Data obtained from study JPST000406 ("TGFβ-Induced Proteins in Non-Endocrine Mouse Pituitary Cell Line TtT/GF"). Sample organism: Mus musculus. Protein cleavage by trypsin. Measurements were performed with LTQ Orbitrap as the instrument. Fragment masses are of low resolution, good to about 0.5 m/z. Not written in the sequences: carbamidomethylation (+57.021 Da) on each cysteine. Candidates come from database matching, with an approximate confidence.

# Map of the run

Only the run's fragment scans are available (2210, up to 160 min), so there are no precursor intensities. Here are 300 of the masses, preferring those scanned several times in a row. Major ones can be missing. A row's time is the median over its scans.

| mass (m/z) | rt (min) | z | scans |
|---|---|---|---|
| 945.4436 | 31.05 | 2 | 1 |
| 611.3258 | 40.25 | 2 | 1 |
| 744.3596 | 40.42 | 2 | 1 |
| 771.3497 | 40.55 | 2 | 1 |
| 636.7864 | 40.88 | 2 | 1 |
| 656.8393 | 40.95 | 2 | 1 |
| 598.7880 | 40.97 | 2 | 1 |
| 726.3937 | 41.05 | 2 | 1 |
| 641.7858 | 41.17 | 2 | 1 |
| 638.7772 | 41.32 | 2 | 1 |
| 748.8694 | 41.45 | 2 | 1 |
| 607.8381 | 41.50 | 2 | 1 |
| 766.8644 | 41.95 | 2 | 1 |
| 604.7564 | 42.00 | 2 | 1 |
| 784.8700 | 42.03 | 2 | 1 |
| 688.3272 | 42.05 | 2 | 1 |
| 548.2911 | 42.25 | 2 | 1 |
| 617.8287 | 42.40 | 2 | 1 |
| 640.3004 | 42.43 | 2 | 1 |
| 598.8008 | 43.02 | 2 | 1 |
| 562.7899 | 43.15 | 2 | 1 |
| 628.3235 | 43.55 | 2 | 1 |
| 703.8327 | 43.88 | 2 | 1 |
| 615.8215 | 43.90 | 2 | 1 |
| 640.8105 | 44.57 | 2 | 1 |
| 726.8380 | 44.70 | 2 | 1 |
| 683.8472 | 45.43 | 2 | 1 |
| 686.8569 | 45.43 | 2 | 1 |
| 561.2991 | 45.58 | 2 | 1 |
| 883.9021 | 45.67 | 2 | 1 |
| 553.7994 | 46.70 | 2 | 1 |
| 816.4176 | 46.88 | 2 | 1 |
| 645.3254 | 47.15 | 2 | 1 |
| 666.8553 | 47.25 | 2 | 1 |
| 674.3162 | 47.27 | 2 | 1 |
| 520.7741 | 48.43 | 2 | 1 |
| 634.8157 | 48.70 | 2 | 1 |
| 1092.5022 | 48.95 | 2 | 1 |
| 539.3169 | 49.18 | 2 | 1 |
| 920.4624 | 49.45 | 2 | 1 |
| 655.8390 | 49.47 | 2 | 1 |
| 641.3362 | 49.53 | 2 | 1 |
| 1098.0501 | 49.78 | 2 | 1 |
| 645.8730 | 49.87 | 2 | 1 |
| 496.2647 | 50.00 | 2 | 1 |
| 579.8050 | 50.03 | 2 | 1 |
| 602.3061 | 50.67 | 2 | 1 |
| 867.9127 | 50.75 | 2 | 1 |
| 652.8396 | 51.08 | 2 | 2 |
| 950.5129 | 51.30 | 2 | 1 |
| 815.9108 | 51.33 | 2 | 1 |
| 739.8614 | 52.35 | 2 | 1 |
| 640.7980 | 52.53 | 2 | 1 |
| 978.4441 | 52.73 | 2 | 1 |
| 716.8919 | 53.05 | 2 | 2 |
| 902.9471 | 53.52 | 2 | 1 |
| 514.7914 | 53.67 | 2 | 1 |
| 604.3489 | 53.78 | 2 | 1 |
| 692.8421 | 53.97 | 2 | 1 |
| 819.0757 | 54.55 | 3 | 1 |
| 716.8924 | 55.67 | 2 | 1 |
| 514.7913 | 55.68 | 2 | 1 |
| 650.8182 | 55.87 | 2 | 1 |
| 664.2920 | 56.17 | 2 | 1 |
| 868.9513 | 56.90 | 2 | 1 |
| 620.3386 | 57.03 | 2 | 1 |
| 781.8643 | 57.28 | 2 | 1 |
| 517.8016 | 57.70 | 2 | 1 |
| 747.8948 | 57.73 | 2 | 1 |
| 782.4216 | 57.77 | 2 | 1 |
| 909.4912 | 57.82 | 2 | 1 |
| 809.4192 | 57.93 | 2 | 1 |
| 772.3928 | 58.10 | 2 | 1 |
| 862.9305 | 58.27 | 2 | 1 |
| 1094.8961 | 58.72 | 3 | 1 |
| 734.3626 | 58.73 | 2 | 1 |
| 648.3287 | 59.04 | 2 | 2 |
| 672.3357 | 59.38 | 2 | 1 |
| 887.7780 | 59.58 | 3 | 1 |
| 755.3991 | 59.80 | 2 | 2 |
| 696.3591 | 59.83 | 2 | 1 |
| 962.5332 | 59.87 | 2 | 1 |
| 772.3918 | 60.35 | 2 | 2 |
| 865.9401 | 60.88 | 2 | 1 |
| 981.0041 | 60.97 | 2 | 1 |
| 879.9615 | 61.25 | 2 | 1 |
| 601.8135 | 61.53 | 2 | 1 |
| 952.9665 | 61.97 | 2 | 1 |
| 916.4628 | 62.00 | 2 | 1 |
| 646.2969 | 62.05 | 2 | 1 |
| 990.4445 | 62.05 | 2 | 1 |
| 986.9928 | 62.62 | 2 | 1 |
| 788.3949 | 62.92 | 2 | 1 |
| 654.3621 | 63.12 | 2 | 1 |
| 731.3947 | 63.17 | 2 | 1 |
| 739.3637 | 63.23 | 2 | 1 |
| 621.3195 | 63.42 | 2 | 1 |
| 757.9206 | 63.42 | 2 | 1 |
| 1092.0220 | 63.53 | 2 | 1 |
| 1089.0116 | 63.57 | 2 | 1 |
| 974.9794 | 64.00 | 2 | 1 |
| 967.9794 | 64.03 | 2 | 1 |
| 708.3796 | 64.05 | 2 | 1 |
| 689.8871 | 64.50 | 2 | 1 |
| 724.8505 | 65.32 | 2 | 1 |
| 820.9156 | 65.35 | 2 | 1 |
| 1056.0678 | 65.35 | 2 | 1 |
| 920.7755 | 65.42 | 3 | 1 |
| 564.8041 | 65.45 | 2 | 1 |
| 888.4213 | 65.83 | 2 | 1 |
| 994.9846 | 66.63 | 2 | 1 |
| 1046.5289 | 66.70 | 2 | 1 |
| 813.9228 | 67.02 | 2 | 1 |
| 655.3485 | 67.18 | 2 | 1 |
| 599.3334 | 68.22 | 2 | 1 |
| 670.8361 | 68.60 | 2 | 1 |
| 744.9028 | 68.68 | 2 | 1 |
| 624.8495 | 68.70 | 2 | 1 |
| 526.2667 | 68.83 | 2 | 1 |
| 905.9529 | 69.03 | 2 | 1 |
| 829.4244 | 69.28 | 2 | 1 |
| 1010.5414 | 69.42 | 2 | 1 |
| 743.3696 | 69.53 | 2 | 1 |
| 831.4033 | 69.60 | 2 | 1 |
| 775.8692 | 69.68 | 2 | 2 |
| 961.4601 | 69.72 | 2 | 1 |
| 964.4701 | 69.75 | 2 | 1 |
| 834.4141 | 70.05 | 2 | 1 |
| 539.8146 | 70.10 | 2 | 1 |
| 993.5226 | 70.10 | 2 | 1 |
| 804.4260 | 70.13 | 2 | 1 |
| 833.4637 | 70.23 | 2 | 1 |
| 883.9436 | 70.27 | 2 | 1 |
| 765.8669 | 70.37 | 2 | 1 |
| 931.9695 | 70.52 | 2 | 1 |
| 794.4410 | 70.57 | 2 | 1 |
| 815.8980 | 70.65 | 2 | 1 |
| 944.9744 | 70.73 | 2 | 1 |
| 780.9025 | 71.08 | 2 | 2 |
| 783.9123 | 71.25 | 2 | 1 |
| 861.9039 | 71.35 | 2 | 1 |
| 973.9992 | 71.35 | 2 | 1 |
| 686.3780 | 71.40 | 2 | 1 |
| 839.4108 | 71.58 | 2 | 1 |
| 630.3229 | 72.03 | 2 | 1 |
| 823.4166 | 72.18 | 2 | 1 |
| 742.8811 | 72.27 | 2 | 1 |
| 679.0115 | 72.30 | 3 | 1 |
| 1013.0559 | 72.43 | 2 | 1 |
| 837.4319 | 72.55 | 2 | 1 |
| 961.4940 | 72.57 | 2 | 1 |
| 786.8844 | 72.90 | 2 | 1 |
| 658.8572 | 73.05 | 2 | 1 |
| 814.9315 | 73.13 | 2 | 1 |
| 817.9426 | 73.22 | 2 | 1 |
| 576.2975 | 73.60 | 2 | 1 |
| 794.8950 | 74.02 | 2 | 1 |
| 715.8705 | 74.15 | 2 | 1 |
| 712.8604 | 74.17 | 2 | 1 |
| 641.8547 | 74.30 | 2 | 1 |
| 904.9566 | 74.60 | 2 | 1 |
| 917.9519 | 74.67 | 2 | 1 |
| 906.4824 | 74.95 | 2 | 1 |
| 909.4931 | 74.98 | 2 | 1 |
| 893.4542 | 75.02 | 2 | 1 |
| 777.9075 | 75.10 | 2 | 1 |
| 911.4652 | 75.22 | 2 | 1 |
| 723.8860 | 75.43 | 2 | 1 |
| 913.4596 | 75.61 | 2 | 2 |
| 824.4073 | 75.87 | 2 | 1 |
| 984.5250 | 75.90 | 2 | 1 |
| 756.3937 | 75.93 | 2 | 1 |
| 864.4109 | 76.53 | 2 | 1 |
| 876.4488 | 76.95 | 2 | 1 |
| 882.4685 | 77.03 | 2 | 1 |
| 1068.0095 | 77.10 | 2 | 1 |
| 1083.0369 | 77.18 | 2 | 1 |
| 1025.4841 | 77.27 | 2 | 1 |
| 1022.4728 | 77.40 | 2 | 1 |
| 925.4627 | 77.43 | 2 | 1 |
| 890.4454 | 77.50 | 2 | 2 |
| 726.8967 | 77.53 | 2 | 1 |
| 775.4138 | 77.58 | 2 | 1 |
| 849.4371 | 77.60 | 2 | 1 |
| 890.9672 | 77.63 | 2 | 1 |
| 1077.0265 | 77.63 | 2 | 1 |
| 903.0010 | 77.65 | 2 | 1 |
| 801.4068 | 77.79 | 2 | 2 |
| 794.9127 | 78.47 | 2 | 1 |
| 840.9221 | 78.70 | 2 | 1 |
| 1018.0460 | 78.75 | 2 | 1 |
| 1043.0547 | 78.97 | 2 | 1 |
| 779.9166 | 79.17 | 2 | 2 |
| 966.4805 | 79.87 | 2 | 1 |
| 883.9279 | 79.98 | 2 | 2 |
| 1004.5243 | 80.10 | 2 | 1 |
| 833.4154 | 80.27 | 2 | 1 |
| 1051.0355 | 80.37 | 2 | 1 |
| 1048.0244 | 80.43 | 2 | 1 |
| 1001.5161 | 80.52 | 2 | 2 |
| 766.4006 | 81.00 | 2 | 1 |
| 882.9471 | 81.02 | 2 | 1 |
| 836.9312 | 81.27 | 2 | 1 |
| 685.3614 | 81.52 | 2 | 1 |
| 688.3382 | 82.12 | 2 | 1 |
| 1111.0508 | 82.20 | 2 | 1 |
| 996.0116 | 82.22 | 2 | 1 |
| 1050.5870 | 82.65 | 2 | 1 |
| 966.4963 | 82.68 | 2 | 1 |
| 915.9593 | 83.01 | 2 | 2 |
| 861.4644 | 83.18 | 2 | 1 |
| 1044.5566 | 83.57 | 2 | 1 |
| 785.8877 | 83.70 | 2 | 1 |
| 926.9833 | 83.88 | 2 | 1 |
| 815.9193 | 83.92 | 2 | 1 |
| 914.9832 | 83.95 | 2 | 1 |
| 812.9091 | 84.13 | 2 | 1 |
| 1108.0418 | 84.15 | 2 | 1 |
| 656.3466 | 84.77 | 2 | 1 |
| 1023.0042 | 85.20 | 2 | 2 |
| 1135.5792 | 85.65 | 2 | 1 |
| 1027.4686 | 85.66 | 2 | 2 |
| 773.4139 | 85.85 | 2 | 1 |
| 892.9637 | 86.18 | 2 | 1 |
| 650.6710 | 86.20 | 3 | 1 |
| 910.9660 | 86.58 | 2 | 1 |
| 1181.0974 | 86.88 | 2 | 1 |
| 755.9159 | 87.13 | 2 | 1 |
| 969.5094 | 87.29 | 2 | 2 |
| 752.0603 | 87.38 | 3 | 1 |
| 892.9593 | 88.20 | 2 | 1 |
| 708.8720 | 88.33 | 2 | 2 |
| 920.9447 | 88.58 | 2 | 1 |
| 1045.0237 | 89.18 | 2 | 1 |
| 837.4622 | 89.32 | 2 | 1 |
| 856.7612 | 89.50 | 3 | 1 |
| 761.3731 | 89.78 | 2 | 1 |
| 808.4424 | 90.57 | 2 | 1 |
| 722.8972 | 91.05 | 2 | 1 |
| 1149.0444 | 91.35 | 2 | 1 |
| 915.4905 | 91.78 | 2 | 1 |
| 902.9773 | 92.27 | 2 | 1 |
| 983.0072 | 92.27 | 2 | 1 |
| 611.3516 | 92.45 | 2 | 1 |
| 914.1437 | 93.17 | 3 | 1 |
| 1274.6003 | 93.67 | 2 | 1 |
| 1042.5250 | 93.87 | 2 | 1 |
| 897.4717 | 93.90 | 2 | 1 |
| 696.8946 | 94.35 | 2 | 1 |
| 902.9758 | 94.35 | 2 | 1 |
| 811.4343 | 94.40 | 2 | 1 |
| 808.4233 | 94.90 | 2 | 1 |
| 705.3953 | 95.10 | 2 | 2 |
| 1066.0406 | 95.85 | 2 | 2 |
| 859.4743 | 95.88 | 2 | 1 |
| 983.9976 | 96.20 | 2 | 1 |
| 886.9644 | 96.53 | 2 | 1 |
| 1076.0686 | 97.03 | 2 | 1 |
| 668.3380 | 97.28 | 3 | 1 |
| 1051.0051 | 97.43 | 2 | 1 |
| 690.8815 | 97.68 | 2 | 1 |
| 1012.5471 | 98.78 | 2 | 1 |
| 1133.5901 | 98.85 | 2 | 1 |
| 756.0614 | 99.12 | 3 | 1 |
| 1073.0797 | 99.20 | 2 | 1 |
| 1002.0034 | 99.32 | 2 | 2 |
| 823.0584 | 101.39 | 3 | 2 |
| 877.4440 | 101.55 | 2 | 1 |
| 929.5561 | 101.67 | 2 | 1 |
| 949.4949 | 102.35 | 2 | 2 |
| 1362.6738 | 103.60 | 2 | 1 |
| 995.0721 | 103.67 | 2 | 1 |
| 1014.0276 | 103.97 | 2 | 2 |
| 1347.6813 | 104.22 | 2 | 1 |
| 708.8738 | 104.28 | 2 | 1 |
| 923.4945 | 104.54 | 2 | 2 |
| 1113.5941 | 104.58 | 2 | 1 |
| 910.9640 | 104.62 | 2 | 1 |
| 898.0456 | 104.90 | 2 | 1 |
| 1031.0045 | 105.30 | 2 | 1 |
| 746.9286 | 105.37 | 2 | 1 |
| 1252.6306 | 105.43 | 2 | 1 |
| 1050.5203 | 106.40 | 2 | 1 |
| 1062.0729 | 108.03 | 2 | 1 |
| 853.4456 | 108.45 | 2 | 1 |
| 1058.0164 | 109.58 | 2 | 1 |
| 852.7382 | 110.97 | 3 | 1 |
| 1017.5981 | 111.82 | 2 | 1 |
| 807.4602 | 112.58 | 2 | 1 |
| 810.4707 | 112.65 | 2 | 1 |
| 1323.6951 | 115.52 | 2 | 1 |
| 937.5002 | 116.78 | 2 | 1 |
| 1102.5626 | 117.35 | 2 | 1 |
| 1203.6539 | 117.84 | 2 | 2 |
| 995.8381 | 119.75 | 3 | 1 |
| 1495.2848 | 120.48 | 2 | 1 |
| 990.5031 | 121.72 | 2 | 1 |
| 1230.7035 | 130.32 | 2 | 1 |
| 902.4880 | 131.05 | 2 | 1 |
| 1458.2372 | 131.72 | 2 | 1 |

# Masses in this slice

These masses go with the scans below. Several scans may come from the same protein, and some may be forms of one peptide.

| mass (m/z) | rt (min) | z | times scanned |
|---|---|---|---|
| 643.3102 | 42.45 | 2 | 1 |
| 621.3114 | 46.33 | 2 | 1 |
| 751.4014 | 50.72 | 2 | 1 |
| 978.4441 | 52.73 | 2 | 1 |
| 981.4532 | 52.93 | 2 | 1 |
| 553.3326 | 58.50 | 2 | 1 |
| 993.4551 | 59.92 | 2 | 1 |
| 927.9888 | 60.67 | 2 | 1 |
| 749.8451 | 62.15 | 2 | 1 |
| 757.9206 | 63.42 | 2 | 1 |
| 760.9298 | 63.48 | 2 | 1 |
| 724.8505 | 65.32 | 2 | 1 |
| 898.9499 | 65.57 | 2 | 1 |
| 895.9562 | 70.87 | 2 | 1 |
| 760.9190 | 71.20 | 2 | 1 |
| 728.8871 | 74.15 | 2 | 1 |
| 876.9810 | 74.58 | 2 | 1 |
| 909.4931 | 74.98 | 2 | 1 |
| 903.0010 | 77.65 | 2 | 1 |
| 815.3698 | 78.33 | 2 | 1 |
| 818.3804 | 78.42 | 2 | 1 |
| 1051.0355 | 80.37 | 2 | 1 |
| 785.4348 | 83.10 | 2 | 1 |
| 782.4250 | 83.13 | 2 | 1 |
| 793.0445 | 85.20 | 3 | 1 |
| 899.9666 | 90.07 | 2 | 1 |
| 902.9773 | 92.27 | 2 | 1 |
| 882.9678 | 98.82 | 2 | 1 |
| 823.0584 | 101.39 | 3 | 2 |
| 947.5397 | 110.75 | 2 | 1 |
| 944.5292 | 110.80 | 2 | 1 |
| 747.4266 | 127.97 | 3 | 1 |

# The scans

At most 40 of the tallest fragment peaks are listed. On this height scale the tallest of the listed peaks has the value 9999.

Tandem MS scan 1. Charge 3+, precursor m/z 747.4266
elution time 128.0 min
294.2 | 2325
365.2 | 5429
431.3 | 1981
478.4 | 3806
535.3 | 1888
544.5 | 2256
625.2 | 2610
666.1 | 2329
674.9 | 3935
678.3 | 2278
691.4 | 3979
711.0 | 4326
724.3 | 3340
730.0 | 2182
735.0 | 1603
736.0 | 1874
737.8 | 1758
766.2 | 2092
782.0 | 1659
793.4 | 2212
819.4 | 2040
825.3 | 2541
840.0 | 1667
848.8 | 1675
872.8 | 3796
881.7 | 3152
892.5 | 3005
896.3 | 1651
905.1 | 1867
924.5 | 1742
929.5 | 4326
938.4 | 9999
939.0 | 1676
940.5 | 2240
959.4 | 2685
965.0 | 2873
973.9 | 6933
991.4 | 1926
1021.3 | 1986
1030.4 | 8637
Peptide: VHAELADVLTEAVVDSILAIR(+6) - 99%
Source protein: T-complex protein 1 subunit zeta (Cct6a, P80317)
Ions assigned:
294.2	y2
365.2	y3
478.4	y4
625.2	b12^2
674.9	b13^2
678.3	y6
724.3	b14^2
782.0	b15^2
793.4	y7
825.3	b16^2
881.7	b17^2
892.5	y8
929.5	b18-H2O^2
938.4	b18^2
965.0	b19-H2O^2
973.9	b19^2
1030.4	b20^2

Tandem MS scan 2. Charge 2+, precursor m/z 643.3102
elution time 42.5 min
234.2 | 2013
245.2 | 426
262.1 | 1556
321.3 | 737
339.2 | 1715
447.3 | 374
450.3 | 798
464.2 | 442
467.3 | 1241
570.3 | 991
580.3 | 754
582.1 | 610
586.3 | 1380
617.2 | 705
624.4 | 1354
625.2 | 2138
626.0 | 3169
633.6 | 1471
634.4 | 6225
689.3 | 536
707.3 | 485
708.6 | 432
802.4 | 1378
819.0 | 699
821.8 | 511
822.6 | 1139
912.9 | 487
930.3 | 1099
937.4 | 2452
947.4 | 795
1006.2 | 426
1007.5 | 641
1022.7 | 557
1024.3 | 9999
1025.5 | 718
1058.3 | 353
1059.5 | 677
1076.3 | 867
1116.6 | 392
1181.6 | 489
Peptide: NFSDNQLQEGK(+6) - 99%
Source protein: Transgelin-2 (Tagln2, Q9WVA4)
Ions assigned:
234.2	a2
262.1	b2
339.2	y3
447.3	b4-NH3
450.3	y4-NH3
464.2	b4
467.3	y4
580.3	y5
586.3	y10^2
634.4	precursor-H2O^2
689.3	b6-NH3
802.4	b7-NH3
822.6	y7
930.3	b8-NH3
937.4	y8
947.4	b8
1007.5	y9-NH3
1024.3	y9
1025.5	y9+i
1058.3	b9-H2O
1059.5	b9-NH3

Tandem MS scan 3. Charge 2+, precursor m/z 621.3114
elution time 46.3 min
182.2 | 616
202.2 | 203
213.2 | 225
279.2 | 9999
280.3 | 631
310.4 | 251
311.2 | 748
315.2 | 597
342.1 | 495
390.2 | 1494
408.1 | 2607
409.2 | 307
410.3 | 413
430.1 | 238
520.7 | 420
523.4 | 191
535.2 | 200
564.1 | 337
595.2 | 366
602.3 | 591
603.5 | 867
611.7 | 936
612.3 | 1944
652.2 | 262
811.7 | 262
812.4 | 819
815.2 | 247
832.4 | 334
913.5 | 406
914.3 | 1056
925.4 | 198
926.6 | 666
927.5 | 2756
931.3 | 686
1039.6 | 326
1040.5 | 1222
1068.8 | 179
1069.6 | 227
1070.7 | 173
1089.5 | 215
Peptide: NSLDCEIVSAK(+6) - 99%
Source protein: Adenylyl cyclase-associated protein 1 (Cap1, P40124)
Ions assigned:
202.2	b2
311.2	y3
315.2	b3
410.3	y4
520.7	y9^2
523.4	y5
612.3	precursor-H2O^2
812.4	y7
832.4	b7
913.5	b8-H2O
914.3	b8-NH3
927.5	y8
931.3	b8
1040.5	y9
1089.5	b10

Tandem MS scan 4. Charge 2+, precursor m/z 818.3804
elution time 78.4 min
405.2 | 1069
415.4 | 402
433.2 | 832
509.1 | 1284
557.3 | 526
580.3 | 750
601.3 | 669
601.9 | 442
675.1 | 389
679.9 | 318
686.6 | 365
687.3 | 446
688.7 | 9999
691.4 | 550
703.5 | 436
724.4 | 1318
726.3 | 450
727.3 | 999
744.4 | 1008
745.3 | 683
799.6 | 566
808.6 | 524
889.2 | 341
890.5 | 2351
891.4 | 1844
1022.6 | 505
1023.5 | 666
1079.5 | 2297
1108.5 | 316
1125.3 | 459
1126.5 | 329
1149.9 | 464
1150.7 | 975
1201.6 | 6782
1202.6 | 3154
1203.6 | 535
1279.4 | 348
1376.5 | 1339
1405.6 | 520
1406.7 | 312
Peptide: MGAPEAGMAEYLFDK(+6) - 99%
Source protein: Ferritin heavy chain (Fth1, P09528)
Ions assigned:
415.4	y3
557.3	b6
679.9	y12-H2O^2
688.7	y12^2
691.4	y5
724.4	y13^2
727.3	b8-H2O
1022.6	y8
1079.5	y9
1108.5	b11
1150.7	y10
1376.5	y12

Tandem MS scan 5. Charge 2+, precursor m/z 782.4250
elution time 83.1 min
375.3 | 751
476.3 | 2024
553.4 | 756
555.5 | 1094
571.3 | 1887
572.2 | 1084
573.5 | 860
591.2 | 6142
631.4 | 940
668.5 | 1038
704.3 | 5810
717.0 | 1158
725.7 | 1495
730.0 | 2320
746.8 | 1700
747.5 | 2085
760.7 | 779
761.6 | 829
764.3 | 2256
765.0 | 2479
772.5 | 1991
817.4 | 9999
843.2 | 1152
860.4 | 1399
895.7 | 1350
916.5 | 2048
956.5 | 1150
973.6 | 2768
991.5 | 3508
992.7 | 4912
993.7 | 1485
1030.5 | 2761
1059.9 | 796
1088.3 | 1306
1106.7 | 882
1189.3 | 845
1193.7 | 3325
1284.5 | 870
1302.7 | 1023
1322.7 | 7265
Peptide: IQEYNVLLDTLSR - 99%
Source protein: Alpha-2-macroglobulin receptor-associated protein (Lrpap1, P55302)
Ions assigned:
375.3	y3
476.3	y4
591.2	y5
704.3	y6
717.0	y12-H2O^2
747.5	b6
817.4	y7
860.4	b7
916.5	y8
956.5	b8-NH3
973.6	b8
1030.5	y9
1088.3	b9
1189.3	b10
1193.7	y10
1284.5	b11-H2O
1302.7	b11
1322.7	y11

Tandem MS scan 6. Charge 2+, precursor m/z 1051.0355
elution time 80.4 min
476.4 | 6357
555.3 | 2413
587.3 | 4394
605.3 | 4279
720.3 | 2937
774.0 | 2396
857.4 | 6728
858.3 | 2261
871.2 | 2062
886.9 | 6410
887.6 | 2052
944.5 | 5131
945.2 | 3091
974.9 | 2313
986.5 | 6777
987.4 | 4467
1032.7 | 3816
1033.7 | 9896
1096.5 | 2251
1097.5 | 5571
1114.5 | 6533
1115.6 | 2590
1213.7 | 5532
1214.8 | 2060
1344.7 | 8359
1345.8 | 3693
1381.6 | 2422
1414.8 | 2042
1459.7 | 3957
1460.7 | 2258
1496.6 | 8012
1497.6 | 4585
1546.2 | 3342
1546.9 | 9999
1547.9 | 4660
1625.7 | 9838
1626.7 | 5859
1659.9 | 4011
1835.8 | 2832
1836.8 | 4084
Peptide: NVDLLSDMVQEHDEPILK(+6) - 99%
Source protein: Nucleosome assembly protein 1-like 1 (Nap1l1, P28656)
Ions assigned:
476.4	y4
555.3	b5
605.3	y5
720.3	y6
774.0	y13^2
857.4	y7
858.3	y7+i
871.2	b8-NH3
886.9	y15^2
944.5	y16^2
974.9	b17^2
986.5	y8
1096.5	y9-H2O
1097.5	b10-H2O or y9-NH3
1114.5	y9
1213.7	y10
1214.8	y10+i
1344.7	y11
1345.8	y11+i
1381.6	b12
1459.7	y12
1460.7	y12+i
1496.6	b13
1497.6	b13+i
1546.9	y13
1547.9	y13+i
1625.7	b14
1626.7	b14+i
1659.9	y14
1835.8	b16

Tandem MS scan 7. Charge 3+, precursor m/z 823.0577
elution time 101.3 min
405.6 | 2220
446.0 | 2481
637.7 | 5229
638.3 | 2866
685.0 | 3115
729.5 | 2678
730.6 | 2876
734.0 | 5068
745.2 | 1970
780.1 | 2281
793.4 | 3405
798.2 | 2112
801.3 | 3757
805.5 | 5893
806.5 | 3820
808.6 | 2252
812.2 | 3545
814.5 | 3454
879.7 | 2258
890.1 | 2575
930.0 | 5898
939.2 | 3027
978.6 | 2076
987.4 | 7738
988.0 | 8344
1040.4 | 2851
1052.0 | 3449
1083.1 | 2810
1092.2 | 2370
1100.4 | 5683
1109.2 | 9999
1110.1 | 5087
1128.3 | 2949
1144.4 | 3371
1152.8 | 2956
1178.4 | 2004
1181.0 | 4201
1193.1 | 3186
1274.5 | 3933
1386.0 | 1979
Peptide: YSNEDTLSVALPYFWEHFDK(+6) - 90%
Source protein: Elongation factor 1-gamma (Eef1g, Q9D8N0)
Ions assigned:
801.3	b14^2
879.7	y14^2
930.0	y15^2
978.6	y16-H2O^2
988.0	y16^2
1052.0	y17^2
1100.4	b18^2
1109.2	y18^2
1152.8	y19^2
1274.5	y9

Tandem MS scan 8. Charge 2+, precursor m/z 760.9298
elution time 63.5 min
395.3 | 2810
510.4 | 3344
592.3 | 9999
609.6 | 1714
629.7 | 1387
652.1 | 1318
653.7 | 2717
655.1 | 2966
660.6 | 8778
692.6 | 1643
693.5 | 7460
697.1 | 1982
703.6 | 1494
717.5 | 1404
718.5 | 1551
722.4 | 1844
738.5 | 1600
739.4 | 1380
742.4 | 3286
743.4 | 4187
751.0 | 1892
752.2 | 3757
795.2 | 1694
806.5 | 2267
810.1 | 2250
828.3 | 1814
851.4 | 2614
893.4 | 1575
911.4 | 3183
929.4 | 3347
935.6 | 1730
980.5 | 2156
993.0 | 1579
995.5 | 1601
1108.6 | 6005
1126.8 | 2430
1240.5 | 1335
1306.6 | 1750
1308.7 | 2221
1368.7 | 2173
Peptide: TILEEEITPTIQK(+6) - 99%
Source protein: Structural maintenance of chromosomes protein 2 (Smc2, Q8CG48)
Ions assigned:
592.3	y5
653.7	y11^2
693.5	y6
752.2	precursor-H2O^2
806.5	y7
828.3	b7
911.4	b8-H2O
929.4	b8
935.6	y8
1240.5	b11
1306.6	y11
1368.7	b12

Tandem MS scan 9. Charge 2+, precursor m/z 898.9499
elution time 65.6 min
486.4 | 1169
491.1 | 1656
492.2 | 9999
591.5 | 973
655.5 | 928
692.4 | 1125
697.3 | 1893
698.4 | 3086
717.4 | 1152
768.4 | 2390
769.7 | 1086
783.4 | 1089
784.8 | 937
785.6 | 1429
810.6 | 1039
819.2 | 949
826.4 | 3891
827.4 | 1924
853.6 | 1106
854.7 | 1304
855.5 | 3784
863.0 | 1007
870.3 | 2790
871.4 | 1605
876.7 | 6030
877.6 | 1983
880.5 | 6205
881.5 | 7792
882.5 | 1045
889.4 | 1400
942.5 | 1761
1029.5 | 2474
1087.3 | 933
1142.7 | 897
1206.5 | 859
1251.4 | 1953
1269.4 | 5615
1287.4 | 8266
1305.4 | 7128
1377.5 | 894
Peptide: TTYDSSLSSYTVPLEK(+6) - 90%
Source protein: Ataxin-2-like protein (Atxn2l, Q7TQH0)
Ions assigned:
492.2	y4
591.5	y5
655.5	b6
692.4	y6
768.4	b7
855.5	y7
942.5	y8 or b9
1029.5	y9
1142.7	y10
1206.5	b11
1287.4	b12-H2O
1305.4	b12

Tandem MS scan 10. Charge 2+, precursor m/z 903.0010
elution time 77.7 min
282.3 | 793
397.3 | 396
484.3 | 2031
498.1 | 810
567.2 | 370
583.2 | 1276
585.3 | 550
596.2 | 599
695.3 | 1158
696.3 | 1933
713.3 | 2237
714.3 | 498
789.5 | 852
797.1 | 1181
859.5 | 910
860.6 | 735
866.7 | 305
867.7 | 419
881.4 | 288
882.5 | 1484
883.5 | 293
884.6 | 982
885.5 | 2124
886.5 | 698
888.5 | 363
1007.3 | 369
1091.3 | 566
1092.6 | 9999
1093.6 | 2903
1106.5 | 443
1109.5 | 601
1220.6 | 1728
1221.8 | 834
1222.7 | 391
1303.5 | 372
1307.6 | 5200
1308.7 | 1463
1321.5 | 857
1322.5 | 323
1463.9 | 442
Peptide: IVEGVSQPIWLVSDTR(+6) - 99%
Source protein: Phosphomevalonate kinase (Pmvk, Q9D1G2)
Ions assigned:
282.3	y2
397.3	y3
484.3	y4
498.1	b5
567.2	b6-H2O
583.2	y5
585.3	b6
695.3	b7-H2O
696.3	y6 or b7-NH3
713.3	b7
714.3	b7+i
797.1	y14^2
882.5	y7
883.5	y7+i
1092.6	y9
1093.6	y9+i
1109.5	b10
1220.6	y10
1221.8	y10+i
1303.5	b12-H2O
1307.6	y11
1308.7	y11+i
1321.5	b12
1322.5	b12+i
1463.9	y13

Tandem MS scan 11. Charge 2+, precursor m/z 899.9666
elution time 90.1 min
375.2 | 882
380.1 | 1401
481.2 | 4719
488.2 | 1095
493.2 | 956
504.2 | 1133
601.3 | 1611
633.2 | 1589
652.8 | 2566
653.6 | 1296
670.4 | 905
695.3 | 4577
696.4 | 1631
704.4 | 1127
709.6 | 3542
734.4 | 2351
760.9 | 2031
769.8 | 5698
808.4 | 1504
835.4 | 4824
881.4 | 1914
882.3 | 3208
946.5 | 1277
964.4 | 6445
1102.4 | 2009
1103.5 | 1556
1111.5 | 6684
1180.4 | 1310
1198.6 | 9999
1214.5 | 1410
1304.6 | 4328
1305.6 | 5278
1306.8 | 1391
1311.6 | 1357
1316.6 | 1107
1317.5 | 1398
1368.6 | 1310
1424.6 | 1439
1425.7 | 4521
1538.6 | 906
Peptide: LFIGGLSFETTEESLR - 99%
Source protein: Heterogeneous nuclear ribonucleoproteins A2/B1 (Hnrnpa2b1, O88569)
Ions assigned:
375.2	y3
488.2	b5
504.2	y4
601.3	b6
633.2	y5
670.4	b7-H2O
704.4	y13-H2O^2
734.4	y6
760.9	y14-H2O^2
769.8	y14^2
835.4	y7 or b8
946.5	b9-H2O or y8-H2O
964.4	y8
1111.5	y9
1180.4	y10-H2O
1198.6	y10
1311.6	y11
1368.6	y12
1424.6	b13
1425.7	y13
1538.6	y14

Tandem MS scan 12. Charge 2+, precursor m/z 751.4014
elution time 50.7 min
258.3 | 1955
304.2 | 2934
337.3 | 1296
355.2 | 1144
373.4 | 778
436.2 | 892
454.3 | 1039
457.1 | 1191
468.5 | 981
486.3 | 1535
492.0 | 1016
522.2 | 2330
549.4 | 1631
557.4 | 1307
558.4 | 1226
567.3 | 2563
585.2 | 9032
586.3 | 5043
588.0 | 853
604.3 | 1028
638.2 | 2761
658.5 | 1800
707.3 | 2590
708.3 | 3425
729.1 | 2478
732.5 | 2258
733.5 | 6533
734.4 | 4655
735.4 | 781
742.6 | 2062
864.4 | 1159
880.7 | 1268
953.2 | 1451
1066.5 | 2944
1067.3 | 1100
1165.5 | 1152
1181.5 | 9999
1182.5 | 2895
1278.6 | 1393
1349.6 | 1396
Peptide: WK(+6)DSDEADLVLAK(+6) - 99%
Source protein: Chromobox protein homolog 3 (Cbx3, P23198)
Ions assigned:
304.2	b2-NH3
337.3	y3
436.2	b3
549.4	y5
638.2	b5
658.5	y12^2
742.6	precursor-H2O^2
864.4	y8
1066.5	b9 or y10
1165.5	b10
1181.5	y11
1182.5	y11+i
1278.6	b11
1349.6	b12

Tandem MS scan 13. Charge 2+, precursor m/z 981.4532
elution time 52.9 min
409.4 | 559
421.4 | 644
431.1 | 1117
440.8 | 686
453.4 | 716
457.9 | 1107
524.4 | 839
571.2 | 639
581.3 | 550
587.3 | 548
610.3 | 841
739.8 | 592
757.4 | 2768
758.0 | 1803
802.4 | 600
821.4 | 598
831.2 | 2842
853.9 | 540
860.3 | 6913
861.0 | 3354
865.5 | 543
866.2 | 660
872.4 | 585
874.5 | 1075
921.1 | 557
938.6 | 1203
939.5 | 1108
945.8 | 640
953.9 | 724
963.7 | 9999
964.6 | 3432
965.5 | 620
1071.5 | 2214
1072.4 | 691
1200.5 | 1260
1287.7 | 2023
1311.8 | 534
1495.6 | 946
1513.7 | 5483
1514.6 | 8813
Peptide: ITSFPESESYSYETSTK(+6) - 99%
Source protein: Microtubule-associated protein 1B (Map1b, P14873)
Ions assigned:
421.4	a4
431.1	b4-H2O
571.2	y5
757.4	y13^2
821.4	y7
831.2	y14^2
865.5	y15-H2O^2
874.5	y15^2
1071.5	y9
1072.4	y9+i
1200.5	y10
1287.7	y11
1495.6	y13-H2O
1513.7	y13

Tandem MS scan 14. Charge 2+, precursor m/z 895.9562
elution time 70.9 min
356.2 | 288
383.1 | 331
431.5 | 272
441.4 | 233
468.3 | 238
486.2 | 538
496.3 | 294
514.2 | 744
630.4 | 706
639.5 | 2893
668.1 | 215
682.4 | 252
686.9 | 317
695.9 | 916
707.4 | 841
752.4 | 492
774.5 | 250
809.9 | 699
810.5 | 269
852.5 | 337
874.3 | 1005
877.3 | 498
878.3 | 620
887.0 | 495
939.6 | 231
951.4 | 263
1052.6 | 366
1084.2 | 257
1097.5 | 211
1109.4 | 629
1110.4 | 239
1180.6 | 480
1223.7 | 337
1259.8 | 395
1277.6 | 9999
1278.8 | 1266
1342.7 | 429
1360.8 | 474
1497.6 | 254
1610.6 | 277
Peptide: GDDLLPAGTEDYIHIR(+6) - 99%
Source protein: Eukaryotic translation initiation factor 1b (Eif1b, Q9CXU9) (or a close relative)
Ions assigned:
383.1	b4-H2O
486.2	a5
496.3	b5-H2O
514.2	b5
630.4	y11-H2O^2
639.5	y11^2
682.4	b7
686.9	y12-H2O^2
695.9	y12^2
707.4	y5
752.4	y13^2
809.9	y14^2
887.0	precursor-H2O^2
1052.6	y8
1109.4	y9
1110.4	y9+i
1180.6	y10
1277.6	y11
1278.8	y11+i
1342.7	b13-H2O
1497.6	b14
1610.6	b15

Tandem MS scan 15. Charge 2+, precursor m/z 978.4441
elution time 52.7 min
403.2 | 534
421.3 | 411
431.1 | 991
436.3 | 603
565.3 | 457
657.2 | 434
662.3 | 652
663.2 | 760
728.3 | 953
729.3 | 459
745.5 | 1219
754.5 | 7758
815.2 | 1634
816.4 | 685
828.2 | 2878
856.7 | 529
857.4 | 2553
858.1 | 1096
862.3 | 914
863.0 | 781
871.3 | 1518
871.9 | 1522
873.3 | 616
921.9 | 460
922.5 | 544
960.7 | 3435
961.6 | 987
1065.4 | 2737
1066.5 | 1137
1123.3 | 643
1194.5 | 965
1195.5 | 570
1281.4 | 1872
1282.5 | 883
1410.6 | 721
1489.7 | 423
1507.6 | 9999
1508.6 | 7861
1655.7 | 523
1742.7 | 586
Compared with scan 13, the neutral mass is about 6.02 Da lighter. Shifted by that mass: scan 13's y5 to 565.3, y7 to 815.2, y9 to 1065.4, y10 to 1194.5, y11 to 1281.4.
Peptide: ITSFPESESYSYETSTK - 99%
Source protein: Microtubule-associated protein 1B (Map1b, P14873)
Ions assigned:
421.3	a4
431.1	b4-H2O
436.3	y4
565.3	y5
657.2	b6-H2O
728.3	y6
729.3	y6+i
745.5	y13-H2O^2
754.5	y13^2
815.2	y7
816.4	y7+i
828.2	y14^2
862.3	y15-H2O^2
871.3	y15^2
873.3	b8-H2O
921.9	y16^2
1065.4	y9
1066.5	y9+i
1123.3	b10-H2O
1194.5	y10
1195.5	y10+i
1281.4	y11
1282.5	y11+i
1410.6	y12
1489.7	y13-H2O
1507.6	y13
1508.6	y13+i

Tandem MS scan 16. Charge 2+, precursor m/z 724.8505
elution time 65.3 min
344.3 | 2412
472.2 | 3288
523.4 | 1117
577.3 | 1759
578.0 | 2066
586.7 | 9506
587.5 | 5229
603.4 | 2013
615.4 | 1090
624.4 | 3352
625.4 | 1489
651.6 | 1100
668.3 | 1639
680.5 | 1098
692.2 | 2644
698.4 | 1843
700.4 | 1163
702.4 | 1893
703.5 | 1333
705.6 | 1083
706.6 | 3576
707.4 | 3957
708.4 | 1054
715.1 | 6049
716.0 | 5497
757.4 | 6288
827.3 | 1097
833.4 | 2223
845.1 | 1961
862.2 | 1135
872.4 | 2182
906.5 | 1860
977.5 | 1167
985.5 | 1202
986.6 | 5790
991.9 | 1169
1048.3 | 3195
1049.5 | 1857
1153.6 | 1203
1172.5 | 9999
Peptide: IYWNDGLDQYR(+6) - 99%
Source protein: Bifunctional 3'-phosphoadenosine 5'-phosphosulfate synthase 1 (Papss1, Q60967)
Ions assigned:
344.3	y2
472.2	y3
577.3	b4
586.7	y9^2
668.3	y10^2
692.2	b5
700.4	y5
757.4	y6
872.4	y7
977.5	b8
986.6	y8
1172.5	y9

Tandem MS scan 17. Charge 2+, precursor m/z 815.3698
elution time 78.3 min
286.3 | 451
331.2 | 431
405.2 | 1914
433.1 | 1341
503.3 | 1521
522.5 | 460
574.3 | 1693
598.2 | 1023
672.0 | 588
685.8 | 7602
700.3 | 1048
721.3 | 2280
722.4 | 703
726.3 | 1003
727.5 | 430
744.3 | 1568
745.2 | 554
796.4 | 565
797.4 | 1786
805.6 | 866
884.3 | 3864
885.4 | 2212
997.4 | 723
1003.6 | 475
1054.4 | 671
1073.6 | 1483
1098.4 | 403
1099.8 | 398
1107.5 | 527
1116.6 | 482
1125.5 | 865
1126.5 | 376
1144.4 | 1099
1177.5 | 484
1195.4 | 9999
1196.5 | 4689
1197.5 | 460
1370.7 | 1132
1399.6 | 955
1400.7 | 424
Relative to scan 4, this peptide measures about 6.02 Da lighter. Shifted by that mass, divided by the ion's charge: that scan's y9 to 1073.6, y10 to 1144.4, y12 to 1370.7, y12^2 to 685.8, y13^2 to 721.3.
Peptide: MGAPEAGMAEYLFDK - 99%
Source protein: Ferritin heavy chain (Fth1, P09528)
Ions assigned:
522.5	y4
685.8	y12^2
721.3	y13^2
796.4	y6-H2O
797.4	y6-NH3
1073.6	y9
1144.4	y10
1370.7	y12

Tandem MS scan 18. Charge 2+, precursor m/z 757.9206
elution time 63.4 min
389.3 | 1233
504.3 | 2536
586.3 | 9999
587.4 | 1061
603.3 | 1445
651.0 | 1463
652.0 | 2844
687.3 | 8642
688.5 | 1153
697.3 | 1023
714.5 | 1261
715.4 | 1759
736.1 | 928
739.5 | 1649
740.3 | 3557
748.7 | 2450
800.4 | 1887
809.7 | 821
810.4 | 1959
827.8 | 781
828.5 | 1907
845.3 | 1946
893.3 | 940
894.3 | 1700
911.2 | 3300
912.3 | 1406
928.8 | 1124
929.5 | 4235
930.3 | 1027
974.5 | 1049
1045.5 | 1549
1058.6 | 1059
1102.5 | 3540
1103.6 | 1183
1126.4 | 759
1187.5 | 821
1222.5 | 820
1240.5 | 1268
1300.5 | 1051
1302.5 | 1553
Compared with scan 8, the neutral mass is about 6.02 Da lighter. Shared peaks include that scan's b7 and b11. Shifted by that mass, divided by the ion's charge: scan 8's y6 to 687.3, y7 to 800.4, y8 to 929.5, y11 to 1300.5, y11^2 to 651.0.
Peptide: TILEEEITPTIQK - 99%
Source protein: Structural maintenance of chromosomes protein 2 (Smc2, Q8CG48)
Ions assigned:
586.3	y5 or b5
651.0	y11^2
687.3	y6
688.5	y6+i
697.3	b6-H2O
715.4	b6
748.7	precursor-H2O^2
800.4	y7
810.4	b7-H2O
828.5	b7
929.5	y8
930.3	y8+i
1058.6	y9
1187.5	y10
1222.5	b11-H2O
1240.5	b11
1300.5	y11

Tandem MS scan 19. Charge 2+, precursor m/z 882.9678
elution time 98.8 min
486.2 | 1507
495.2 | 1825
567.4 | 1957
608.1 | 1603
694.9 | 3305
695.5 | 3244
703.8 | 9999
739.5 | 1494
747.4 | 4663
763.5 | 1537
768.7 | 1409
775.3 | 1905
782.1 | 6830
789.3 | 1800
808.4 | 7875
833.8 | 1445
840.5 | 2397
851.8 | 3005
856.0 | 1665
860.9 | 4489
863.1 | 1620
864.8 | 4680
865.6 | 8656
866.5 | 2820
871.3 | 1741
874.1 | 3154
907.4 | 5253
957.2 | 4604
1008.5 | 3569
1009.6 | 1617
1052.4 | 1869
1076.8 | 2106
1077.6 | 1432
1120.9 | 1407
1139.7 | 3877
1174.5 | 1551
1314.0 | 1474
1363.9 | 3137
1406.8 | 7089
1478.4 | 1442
Peptide: EAASPGLMTVLQDTLGR(+6) - 99%
Source protein: Advillin (Avil, O88398)
Ions assigned:
495.2	b6-H2O
567.4	y5
608.1	b7-H2O
695.5	y6
703.8	y13^2
739.5	b8-H2O
747.4	y14^2
808.4	y7
840.5	b9-H2O
874.1	precursor-H2O^2
907.4	y8
1008.5	y9
1009.6	y9+i
1052.4	b11-H2O
1139.7	y10
1406.8	y13

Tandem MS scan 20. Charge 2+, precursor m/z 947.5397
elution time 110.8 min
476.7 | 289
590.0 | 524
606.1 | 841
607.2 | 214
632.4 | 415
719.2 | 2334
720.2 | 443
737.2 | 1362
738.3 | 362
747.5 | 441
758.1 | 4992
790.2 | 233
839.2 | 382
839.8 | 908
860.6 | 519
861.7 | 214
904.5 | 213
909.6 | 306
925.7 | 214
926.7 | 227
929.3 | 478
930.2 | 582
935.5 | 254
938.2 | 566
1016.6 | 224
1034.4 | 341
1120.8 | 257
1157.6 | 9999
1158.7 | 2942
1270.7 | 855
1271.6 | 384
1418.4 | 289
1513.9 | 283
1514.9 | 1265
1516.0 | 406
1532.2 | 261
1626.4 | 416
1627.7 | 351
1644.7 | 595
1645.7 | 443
Peptide: ESYPFLPTVIDGVLLPK(+6) - 99%
Source protein: Liver carboxylesterase 1 (Ces1, Q8VCC2)
Ions assigned:
606.1	b5-H2O
607.2	b5-H2O+i
632.4	y6
719.2	b6-H2O
720.2	b6-H2O+i
737.2	b6
738.3	b6+i
747.5	y7
758.1	y14^2
839.8	y15^2
860.6	y8
861.7	y8+i
935.5	b8
1016.6	b9-H2O
1034.4	b9
1157.6	y11
1158.7	y11+i
1270.7	y12
1271.6	y12+i
1513.9	b14-H2O
1514.9	y14
1516.0	y14+i
1644.7	b15
1645.7	b15+i

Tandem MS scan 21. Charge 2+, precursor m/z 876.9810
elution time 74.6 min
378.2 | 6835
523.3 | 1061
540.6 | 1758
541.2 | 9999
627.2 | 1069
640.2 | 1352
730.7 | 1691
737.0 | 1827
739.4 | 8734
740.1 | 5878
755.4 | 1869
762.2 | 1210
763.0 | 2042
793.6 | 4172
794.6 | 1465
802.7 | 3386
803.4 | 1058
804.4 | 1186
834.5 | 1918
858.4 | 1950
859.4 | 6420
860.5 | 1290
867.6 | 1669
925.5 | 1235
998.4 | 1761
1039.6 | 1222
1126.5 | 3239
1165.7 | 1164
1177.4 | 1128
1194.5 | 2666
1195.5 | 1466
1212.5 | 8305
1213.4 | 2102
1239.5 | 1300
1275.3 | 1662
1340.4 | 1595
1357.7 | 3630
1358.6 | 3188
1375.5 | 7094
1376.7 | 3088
Peptide: ITADLLSNGIDVYPQK(+6) - 99%
Source protein: Septin-9 (Septin9, Q80UG5)
Ions assigned:
378.2	y3
523.3	y4-H2O
541.2	y4
627.2	b6
640.2	y5
755.4	y6
925.5	y8
998.4	b10
1039.6	y9
1126.5	y10
1194.5	b12-H2O
1195.5	b12-H2O+i
1212.5	b12
1213.4	b12+i
1239.5	y11
1357.7	b13-H2O
1358.6	b13-H2O+i
1375.5	b13

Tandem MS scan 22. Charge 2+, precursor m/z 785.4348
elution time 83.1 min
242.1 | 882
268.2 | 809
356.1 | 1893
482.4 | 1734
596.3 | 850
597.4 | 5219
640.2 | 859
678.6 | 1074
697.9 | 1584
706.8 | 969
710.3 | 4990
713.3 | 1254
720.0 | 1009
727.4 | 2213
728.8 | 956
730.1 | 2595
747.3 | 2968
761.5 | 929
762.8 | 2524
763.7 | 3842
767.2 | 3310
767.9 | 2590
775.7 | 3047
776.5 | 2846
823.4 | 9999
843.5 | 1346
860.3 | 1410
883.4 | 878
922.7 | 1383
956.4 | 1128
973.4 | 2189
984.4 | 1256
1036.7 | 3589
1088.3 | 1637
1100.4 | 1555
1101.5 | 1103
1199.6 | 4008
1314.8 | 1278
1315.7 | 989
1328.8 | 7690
Compared with scan 5, the neutral mass is about 6.02 Da heavier. Recurring here: scan 5's b6, b7, b8 and b9. Shifted by that mass: that scan's y4 to 482.4, y5 to 597.4, y6 to 710.3, y7 to 823.4, y8 to 922.7.
Peptide: IQEYNVLLDTLSR(+6) - 99%
Source protein: Alpha-2-macroglobulin receptor-associated protein (Lrpap1, P55302)
Ions assigned:
242.1	b2
268.2	y2
482.4	y4
597.4	y5
710.3	y6
720.0	y12-H2O^2
728.8	y12^2
747.3	b6
823.4	y7
843.5	b7-NH3
860.3	b7
922.7	y8
956.4	b8-NH3
973.4	b8
1036.7	y9
1088.3	b9
1199.6	y10
1328.8	y11

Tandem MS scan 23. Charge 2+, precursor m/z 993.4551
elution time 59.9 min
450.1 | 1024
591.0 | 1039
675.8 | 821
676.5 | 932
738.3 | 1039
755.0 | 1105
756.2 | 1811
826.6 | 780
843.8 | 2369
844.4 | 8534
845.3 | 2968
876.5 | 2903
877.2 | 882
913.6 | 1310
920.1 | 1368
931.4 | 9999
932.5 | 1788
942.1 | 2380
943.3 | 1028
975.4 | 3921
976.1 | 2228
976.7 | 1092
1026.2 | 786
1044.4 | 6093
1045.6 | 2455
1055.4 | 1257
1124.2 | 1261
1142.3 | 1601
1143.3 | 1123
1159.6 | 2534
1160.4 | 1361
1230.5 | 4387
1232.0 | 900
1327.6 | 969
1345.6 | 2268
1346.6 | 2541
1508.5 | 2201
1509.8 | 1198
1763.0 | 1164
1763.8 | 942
Peptide: FSGWYDADLSPAGHEEAK(+6) - 99%
Source protein: Phosphoglycerate mutase 1 (Pgam1, Q9DBJ1)
Ions assigned:
450.1	a4
676.5	y6
738.3	b6-H2O
755.0	y14^2
756.2	b6
826.6	y8-H2O
844.4	y8
845.3	y8+i
876.5	y16^2
920.1	y17^2
931.4	y9
932.5	y9+i
942.1	b8
1044.4	y10
1045.6	y10+i
1055.4	b9
1142.3	b10
1143.3	b10+i
1159.6	y11
1160.4	y11+i
1230.5	y12
1327.6	y13-H2O
1345.6	y13
1508.5	y14

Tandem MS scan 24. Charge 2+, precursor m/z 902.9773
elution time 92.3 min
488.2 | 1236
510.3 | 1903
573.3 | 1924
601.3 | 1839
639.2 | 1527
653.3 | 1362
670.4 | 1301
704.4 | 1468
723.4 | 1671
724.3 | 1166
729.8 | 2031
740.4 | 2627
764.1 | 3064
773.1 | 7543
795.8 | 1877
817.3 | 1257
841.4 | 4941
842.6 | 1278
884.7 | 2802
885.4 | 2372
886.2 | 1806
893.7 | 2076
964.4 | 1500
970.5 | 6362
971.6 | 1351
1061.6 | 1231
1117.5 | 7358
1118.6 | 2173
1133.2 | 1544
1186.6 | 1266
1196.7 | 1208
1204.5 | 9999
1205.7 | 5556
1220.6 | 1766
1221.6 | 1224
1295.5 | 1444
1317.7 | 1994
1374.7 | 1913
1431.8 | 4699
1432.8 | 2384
Relative to scan 11, this peptide measures about 6.02 Da heavier. Shared peaks include that scan's b5 and b6. Moved by the same mass: that scan's y4 to 510.3, y5 to 639.2, y6 to 740.4, y8 to 970.5, y9 to 1117.5.
Peptide: LFIGGLSFETTEESLR(+6) - 99%
Source protein: Heterogeneous nuclear ribonucleoproteins A2/B1 (Hnrnpa2b1, O88569)
Ions assigned:
488.2	b5
510.3	y4
573.3	a6
601.3	b6
639.2	y5
670.4	b7-H2O
723.4	y6-NH3
740.4	y6
764.1	y14-H2O^2
773.1	y14^2
841.4	y7
842.6	y7+i
964.4	b9
970.5	y8
971.6	y8+i
1117.5	y9
1118.6	y9+i
1186.6	y10-H2O
1204.5	y10
1205.7	y10+i
1317.7	y11
1374.7	y12
1431.8	y13
1432.8	y13+i

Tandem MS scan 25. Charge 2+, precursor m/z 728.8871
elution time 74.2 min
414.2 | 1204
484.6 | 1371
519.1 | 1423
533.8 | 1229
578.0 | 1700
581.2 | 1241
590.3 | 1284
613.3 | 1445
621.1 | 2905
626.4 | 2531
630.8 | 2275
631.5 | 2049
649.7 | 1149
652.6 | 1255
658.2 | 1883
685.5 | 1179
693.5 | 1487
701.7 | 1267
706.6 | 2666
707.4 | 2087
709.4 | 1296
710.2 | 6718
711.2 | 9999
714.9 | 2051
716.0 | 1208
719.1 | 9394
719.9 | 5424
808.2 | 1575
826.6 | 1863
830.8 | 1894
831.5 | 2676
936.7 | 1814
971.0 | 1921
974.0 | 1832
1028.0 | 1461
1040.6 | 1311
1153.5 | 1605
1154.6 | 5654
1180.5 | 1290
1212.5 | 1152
Peptide: GASSPLITVFTDDK(+6) - 60%
Source protein: BOS complex subunit NOMO1 (Nomo1, Q6GQT9), if the peptide is right
Ions assigned:
484.6	y4
578.0	y10^2
626.4	b7
631.5	y5
709.4	b8-H2O
826.6	b9
831.5	y7
1154.6	y10

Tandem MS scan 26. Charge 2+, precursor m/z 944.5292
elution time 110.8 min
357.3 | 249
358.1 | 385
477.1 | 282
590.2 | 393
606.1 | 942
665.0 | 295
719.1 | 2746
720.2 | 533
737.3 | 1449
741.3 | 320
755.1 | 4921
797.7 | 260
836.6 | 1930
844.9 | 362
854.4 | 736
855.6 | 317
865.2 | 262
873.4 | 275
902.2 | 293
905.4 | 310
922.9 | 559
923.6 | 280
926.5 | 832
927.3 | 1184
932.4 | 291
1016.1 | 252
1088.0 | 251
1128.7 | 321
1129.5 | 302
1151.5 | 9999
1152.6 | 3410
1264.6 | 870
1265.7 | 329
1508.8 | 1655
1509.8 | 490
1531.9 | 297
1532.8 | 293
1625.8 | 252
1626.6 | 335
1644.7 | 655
Relative to scan 20, the neutral mass is about 6.02 Da lighter. The peaks in common include scan 20's b6 and b15. Moved by the same mass: scan 20's y7 to 741.3, y8 to 854.4, y11 to 1151.5, y12 to 1264.6, y14 to 1508.8.
Peptide: ESYPFLPTVIDGVLLPK - 99%
Source protein: Liver carboxylesterase 1 (Ces1, Q8VCC2)
Ions assigned:
357.3	y3
477.1	b4
606.1	b5-H2O
719.1	b6-H2O
720.2	b6-H2O+i
737.3	b6
741.3	y7
755.1	y14^2
836.6	y15^2
854.4	y8
855.6	y8+i
1151.5	y11
1152.6	y11+i
1264.6	y12
1265.7	y12+i
1508.8	y14
1509.8	y14+i
1626.6	b15-H2O
1644.7	b15

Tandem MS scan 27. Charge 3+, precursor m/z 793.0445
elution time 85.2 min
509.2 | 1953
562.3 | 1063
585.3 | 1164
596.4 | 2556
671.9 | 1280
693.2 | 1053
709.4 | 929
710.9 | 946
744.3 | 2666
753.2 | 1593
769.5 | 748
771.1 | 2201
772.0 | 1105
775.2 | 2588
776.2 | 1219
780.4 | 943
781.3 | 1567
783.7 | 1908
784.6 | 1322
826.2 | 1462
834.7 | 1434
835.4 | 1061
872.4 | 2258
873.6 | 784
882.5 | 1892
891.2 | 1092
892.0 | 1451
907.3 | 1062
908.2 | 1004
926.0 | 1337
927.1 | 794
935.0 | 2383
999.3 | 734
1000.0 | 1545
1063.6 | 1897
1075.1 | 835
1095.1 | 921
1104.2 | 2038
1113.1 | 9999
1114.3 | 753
Peptide: NDPHLCDFIETYYLSEQVK(+6) - 90%
Source protein: Ferritin heavy chain (Fth1, P09528)
Ions assigned:
509.2	y4
596.4	y5
671.9	b11^2
709.4	y6
753.2	b12^2
834.7	b13^2
872.4	y7
873.6	y7+i
882.5	b14-H2O^2
891.2	b14^2
926.0	b15-H2O^2
935.0	b15^2
999.3	b8
1063.6	b17^2
1113.1	b18^2

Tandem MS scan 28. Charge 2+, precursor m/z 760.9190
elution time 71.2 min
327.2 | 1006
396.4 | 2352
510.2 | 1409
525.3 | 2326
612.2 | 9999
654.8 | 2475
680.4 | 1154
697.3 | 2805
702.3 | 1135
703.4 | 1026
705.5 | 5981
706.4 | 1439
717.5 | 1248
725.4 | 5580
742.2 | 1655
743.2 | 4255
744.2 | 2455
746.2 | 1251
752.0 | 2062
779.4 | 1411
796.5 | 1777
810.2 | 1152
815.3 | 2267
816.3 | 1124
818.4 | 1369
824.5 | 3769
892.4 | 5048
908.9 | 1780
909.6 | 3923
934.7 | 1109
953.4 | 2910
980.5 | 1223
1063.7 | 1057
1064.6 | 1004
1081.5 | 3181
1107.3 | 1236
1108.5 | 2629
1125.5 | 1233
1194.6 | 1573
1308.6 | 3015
Peptide: IVNLQEVLSENEK(+6) - 99%
Source protein: Structural maintenance of chromosomes protein 2 (Smc2, Q8CG48)
Ions assigned:
327.2	b3
396.4	y3
525.3	y4
612.2	y5
654.8	y11^2
680.4	b6-NH3
697.3	b6
725.4	y6
752.0	precursor-H2O^2
779.4	b7-NH3
796.5	b7
824.5	y7
909.6	b8
953.4	y8
1081.5	y9
1108.5	b10-NH3
1125.5	b10
1194.6	y10
1308.6	y11

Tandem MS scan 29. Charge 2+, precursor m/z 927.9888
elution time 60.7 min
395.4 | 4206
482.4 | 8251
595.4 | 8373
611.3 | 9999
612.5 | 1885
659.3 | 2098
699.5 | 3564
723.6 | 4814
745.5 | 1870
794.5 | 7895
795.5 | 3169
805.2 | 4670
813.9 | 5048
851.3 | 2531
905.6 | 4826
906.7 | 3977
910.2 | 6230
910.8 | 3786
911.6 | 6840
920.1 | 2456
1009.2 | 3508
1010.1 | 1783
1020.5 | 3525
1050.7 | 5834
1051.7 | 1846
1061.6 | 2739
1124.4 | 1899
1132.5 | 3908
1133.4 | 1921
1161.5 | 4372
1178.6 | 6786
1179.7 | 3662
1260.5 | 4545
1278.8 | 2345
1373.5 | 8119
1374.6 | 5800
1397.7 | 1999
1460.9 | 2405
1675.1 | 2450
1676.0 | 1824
Peptide: VFSDEVQQQAQLSTIR(+6) - 99%
Source protein: Eukaryotic translation initiation factor 3 subunit L (Eif3l, Q8QZY1)
Ions assigned:
395.4	y3
482.4	y4
595.4	y5
659.3	b6-H2O
723.6	y6
794.5	y7
795.5	y7+i
805.2	b7 or y14^2
1050.7	y9
1051.7	y9+i
1061.6	b9
1132.5	b10
1133.4	b10+i
1178.6	y10
1179.7	y10+i
1260.5	b11
1373.5	b12
1374.6	b12+i
1460.9	b13
1675.1	b15
1676.0	b15+i

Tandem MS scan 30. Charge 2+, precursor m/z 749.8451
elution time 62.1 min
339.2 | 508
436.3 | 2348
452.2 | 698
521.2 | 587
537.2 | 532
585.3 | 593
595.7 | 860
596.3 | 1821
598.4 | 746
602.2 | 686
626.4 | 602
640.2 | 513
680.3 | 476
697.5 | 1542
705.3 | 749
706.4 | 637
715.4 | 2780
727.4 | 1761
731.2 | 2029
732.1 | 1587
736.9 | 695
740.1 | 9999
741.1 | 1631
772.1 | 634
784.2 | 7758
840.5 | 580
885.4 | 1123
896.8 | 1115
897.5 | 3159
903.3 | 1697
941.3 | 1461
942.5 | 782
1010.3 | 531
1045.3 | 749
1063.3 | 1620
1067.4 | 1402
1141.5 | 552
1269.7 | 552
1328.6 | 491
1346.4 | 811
Peptide: GMDQGLLGMCPGEK(+6) - 99%
Source protein: Peptidyl-prolyl cis-trans isomerase FKBP10 (Fkbp10, Q61576)
Ions assigned:
339.2	y3
436.3	y4
585.3	b6-NH3
596.3	y5
598.4	y11^2
602.2	b6
715.4	b7
727.4	y6
772.1	b8
784.2	y7
885.4	b9-H2O
897.5	y8
903.3	b9
1045.3	b10-H2O
1063.3	b10
1067.4	y10
1328.6	b13-H2O
1346.4	b13

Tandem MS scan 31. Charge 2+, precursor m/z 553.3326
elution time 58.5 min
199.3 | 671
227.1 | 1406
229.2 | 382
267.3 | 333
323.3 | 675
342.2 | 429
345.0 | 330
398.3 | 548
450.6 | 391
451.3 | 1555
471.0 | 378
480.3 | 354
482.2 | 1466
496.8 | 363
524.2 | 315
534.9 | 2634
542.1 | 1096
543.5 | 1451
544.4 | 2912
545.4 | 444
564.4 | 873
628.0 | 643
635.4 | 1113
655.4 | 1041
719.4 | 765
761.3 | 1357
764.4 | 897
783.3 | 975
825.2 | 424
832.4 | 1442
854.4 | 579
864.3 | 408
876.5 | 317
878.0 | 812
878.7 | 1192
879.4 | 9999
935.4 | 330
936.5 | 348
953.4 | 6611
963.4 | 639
Peptide: LLDEAIQAVK(+6) - 99%
Source protein: Vacuolar protein sorting-associated protein 35 (Vps35, Q9EQH3)
Ions assigned:
199.3	a2
227.1	b2
323.3	y3
342.2	b3
451.3	y4
471.0	b4
496.8	y9^2
524.2	b5-H2O
542.1	b5
544.4	precursor-H2O^2
564.4	y5
635.4	y6
655.4	b6
764.4	y7
783.3	b7
854.4	b8
879.4	y8
935.4	b9-H2O
936.5	b9-NH3
953.4	b9

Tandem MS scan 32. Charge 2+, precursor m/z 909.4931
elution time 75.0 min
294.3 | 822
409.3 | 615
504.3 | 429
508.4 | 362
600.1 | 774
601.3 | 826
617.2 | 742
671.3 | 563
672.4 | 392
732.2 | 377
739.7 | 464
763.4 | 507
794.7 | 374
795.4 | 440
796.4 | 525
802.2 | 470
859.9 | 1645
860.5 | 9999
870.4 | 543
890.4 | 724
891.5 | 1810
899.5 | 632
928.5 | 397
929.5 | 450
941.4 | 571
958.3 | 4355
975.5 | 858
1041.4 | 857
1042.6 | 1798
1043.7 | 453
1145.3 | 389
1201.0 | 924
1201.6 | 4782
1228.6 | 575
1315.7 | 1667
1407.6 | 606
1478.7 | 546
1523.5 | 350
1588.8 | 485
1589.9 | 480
Peptide: LLIYNPEDPPGSEVLR(+6) - 99%
Source protein: Serum paraoxonase/lactonase 3 (Pon3, Q62087)
Ions assigned:
294.3	y2
504.3	y4-H2O
601.3	y11^2
617.2	b5
763.4	y7
796.4	y14^2
860.5	y8
941.4	b8-NH3
958.3	b8
975.5	y9
1201.6	y11
1315.7	y12
1407.6	b13-H2O
1478.7	y13

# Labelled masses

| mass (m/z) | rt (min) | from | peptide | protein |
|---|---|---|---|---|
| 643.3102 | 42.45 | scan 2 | NFSDNQLQEGK(+6) | Tagln2 |
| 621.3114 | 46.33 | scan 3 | NSLDCEIVSAK(+6) | Cap1 |
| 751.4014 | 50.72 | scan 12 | WK(+6)DSDEADLVLAK(+6) | Cbx3 |
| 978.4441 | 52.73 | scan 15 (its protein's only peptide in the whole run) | ITSFPESESYSYETSTK | Map1b (rests on one peptide) |
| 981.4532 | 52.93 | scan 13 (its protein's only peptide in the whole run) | ITSFPESESYSYETSTK(+6) | Map1b (rests on one peptide) |
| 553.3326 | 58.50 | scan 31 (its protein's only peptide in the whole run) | LLDEAIQAVK(+6) | Vps35 (rests on one peptide) |
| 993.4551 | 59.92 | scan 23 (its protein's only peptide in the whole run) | FSGWYDADLSPAGHEEAK(+6) | Pgam1 (rests on one peptide) |
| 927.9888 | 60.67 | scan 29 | VFSDEVQQQAQLSTIR(+6) | Eif3l |
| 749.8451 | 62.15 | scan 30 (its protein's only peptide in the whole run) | GMDQGLLGMCPGEK(+6) | Fkbp10 (rests on one peptide) |
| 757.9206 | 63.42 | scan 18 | TILEEEITPTIQK | Smc2 |
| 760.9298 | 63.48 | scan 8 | TILEEEITPTIQK(+6) | Smc2 |
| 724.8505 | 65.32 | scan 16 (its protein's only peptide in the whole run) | IYWNDGLDQYR(+6) | Papss1 (rests on one peptide) |
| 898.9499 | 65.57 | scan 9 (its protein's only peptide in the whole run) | TTYDSSLSSYTVPLEK(+6) | Atxn2l (rests on one peptide) |
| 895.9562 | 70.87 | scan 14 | GDDLLPAGTEDYIHIR(+6) | Eif1b (or a close relative) |
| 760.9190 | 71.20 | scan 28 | IVNLQEVLSENEK(+6) | Smc2 |
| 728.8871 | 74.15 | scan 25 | GASSPLITVFTDDK(+6) (uncertain) | Nomo1, if the peptide is right |
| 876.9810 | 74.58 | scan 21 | ITADLLSNGIDVYPQK(+6) | Septin9 |
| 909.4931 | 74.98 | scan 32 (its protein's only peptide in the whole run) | LLIYNPEDPPGSEVLR(+6) | Pon3 (rests on one peptide) |
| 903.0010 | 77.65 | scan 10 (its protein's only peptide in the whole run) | IVEGVSQPIWLVSDTR(+6) | Pmvk (rests on one peptide) |
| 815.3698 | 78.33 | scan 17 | MGAPEAGMAEYLFDK | Fth1 |
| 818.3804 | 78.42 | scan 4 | MGAPEAGMAEYLFDK(+6) | Fth1 |
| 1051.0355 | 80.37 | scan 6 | NVDLLSDMVQEHDEPILK(+6) | Nap1l1 |
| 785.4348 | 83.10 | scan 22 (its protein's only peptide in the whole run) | IQEYNVLLDTLSR(+6) | Lrpap1 (rests on one peptide) |
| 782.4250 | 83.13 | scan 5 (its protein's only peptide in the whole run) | IQEYNVLLDTLSR | Lrpap1 (rests on one peptide) |
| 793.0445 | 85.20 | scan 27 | NDPHLCDFIETYYLSEQVK(+6) | Fth1 |
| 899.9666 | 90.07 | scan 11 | LFIGGLSFETTEESLR | Hnrnpa2b1 |
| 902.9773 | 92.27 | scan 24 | LFIGGLSFETTEESLR(+6) | Hnrnpa2b1 |
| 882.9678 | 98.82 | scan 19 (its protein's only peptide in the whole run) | EAASPGLMTVLQDTLGR(+6) | Avil (rests on one peptide) |
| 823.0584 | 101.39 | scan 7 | YSNEDTLSVALPYFWEHFDK(+6) | Eef1g |
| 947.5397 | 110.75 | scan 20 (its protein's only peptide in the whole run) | ESYPFLPTVIDGVLLPK(+6) | Ces1 (rests on one peptide) |
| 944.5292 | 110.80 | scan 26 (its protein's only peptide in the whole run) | ESYPFLPTVIDGVLLPK | Ces1 (rests on one peptide) |
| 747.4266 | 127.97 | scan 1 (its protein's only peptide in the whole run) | VHAELADVLTEAVVDSILAIR(+6) | Cct6a (rests on one peptide) |

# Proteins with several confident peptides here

- Scans 4, 17 and 27: 2 peptides of Ferritin heavy chain (Fth1, P09528). These scans cover residues 126-144 and 159-173 of its 182 residues.
- Scans 8, 18 and 28: 2 peptides of Structural maintenance of chromosomes protein 2 (Smc2, Q8CG48). These scans cover residues 197-209 and 260-272 of its 1191 residues.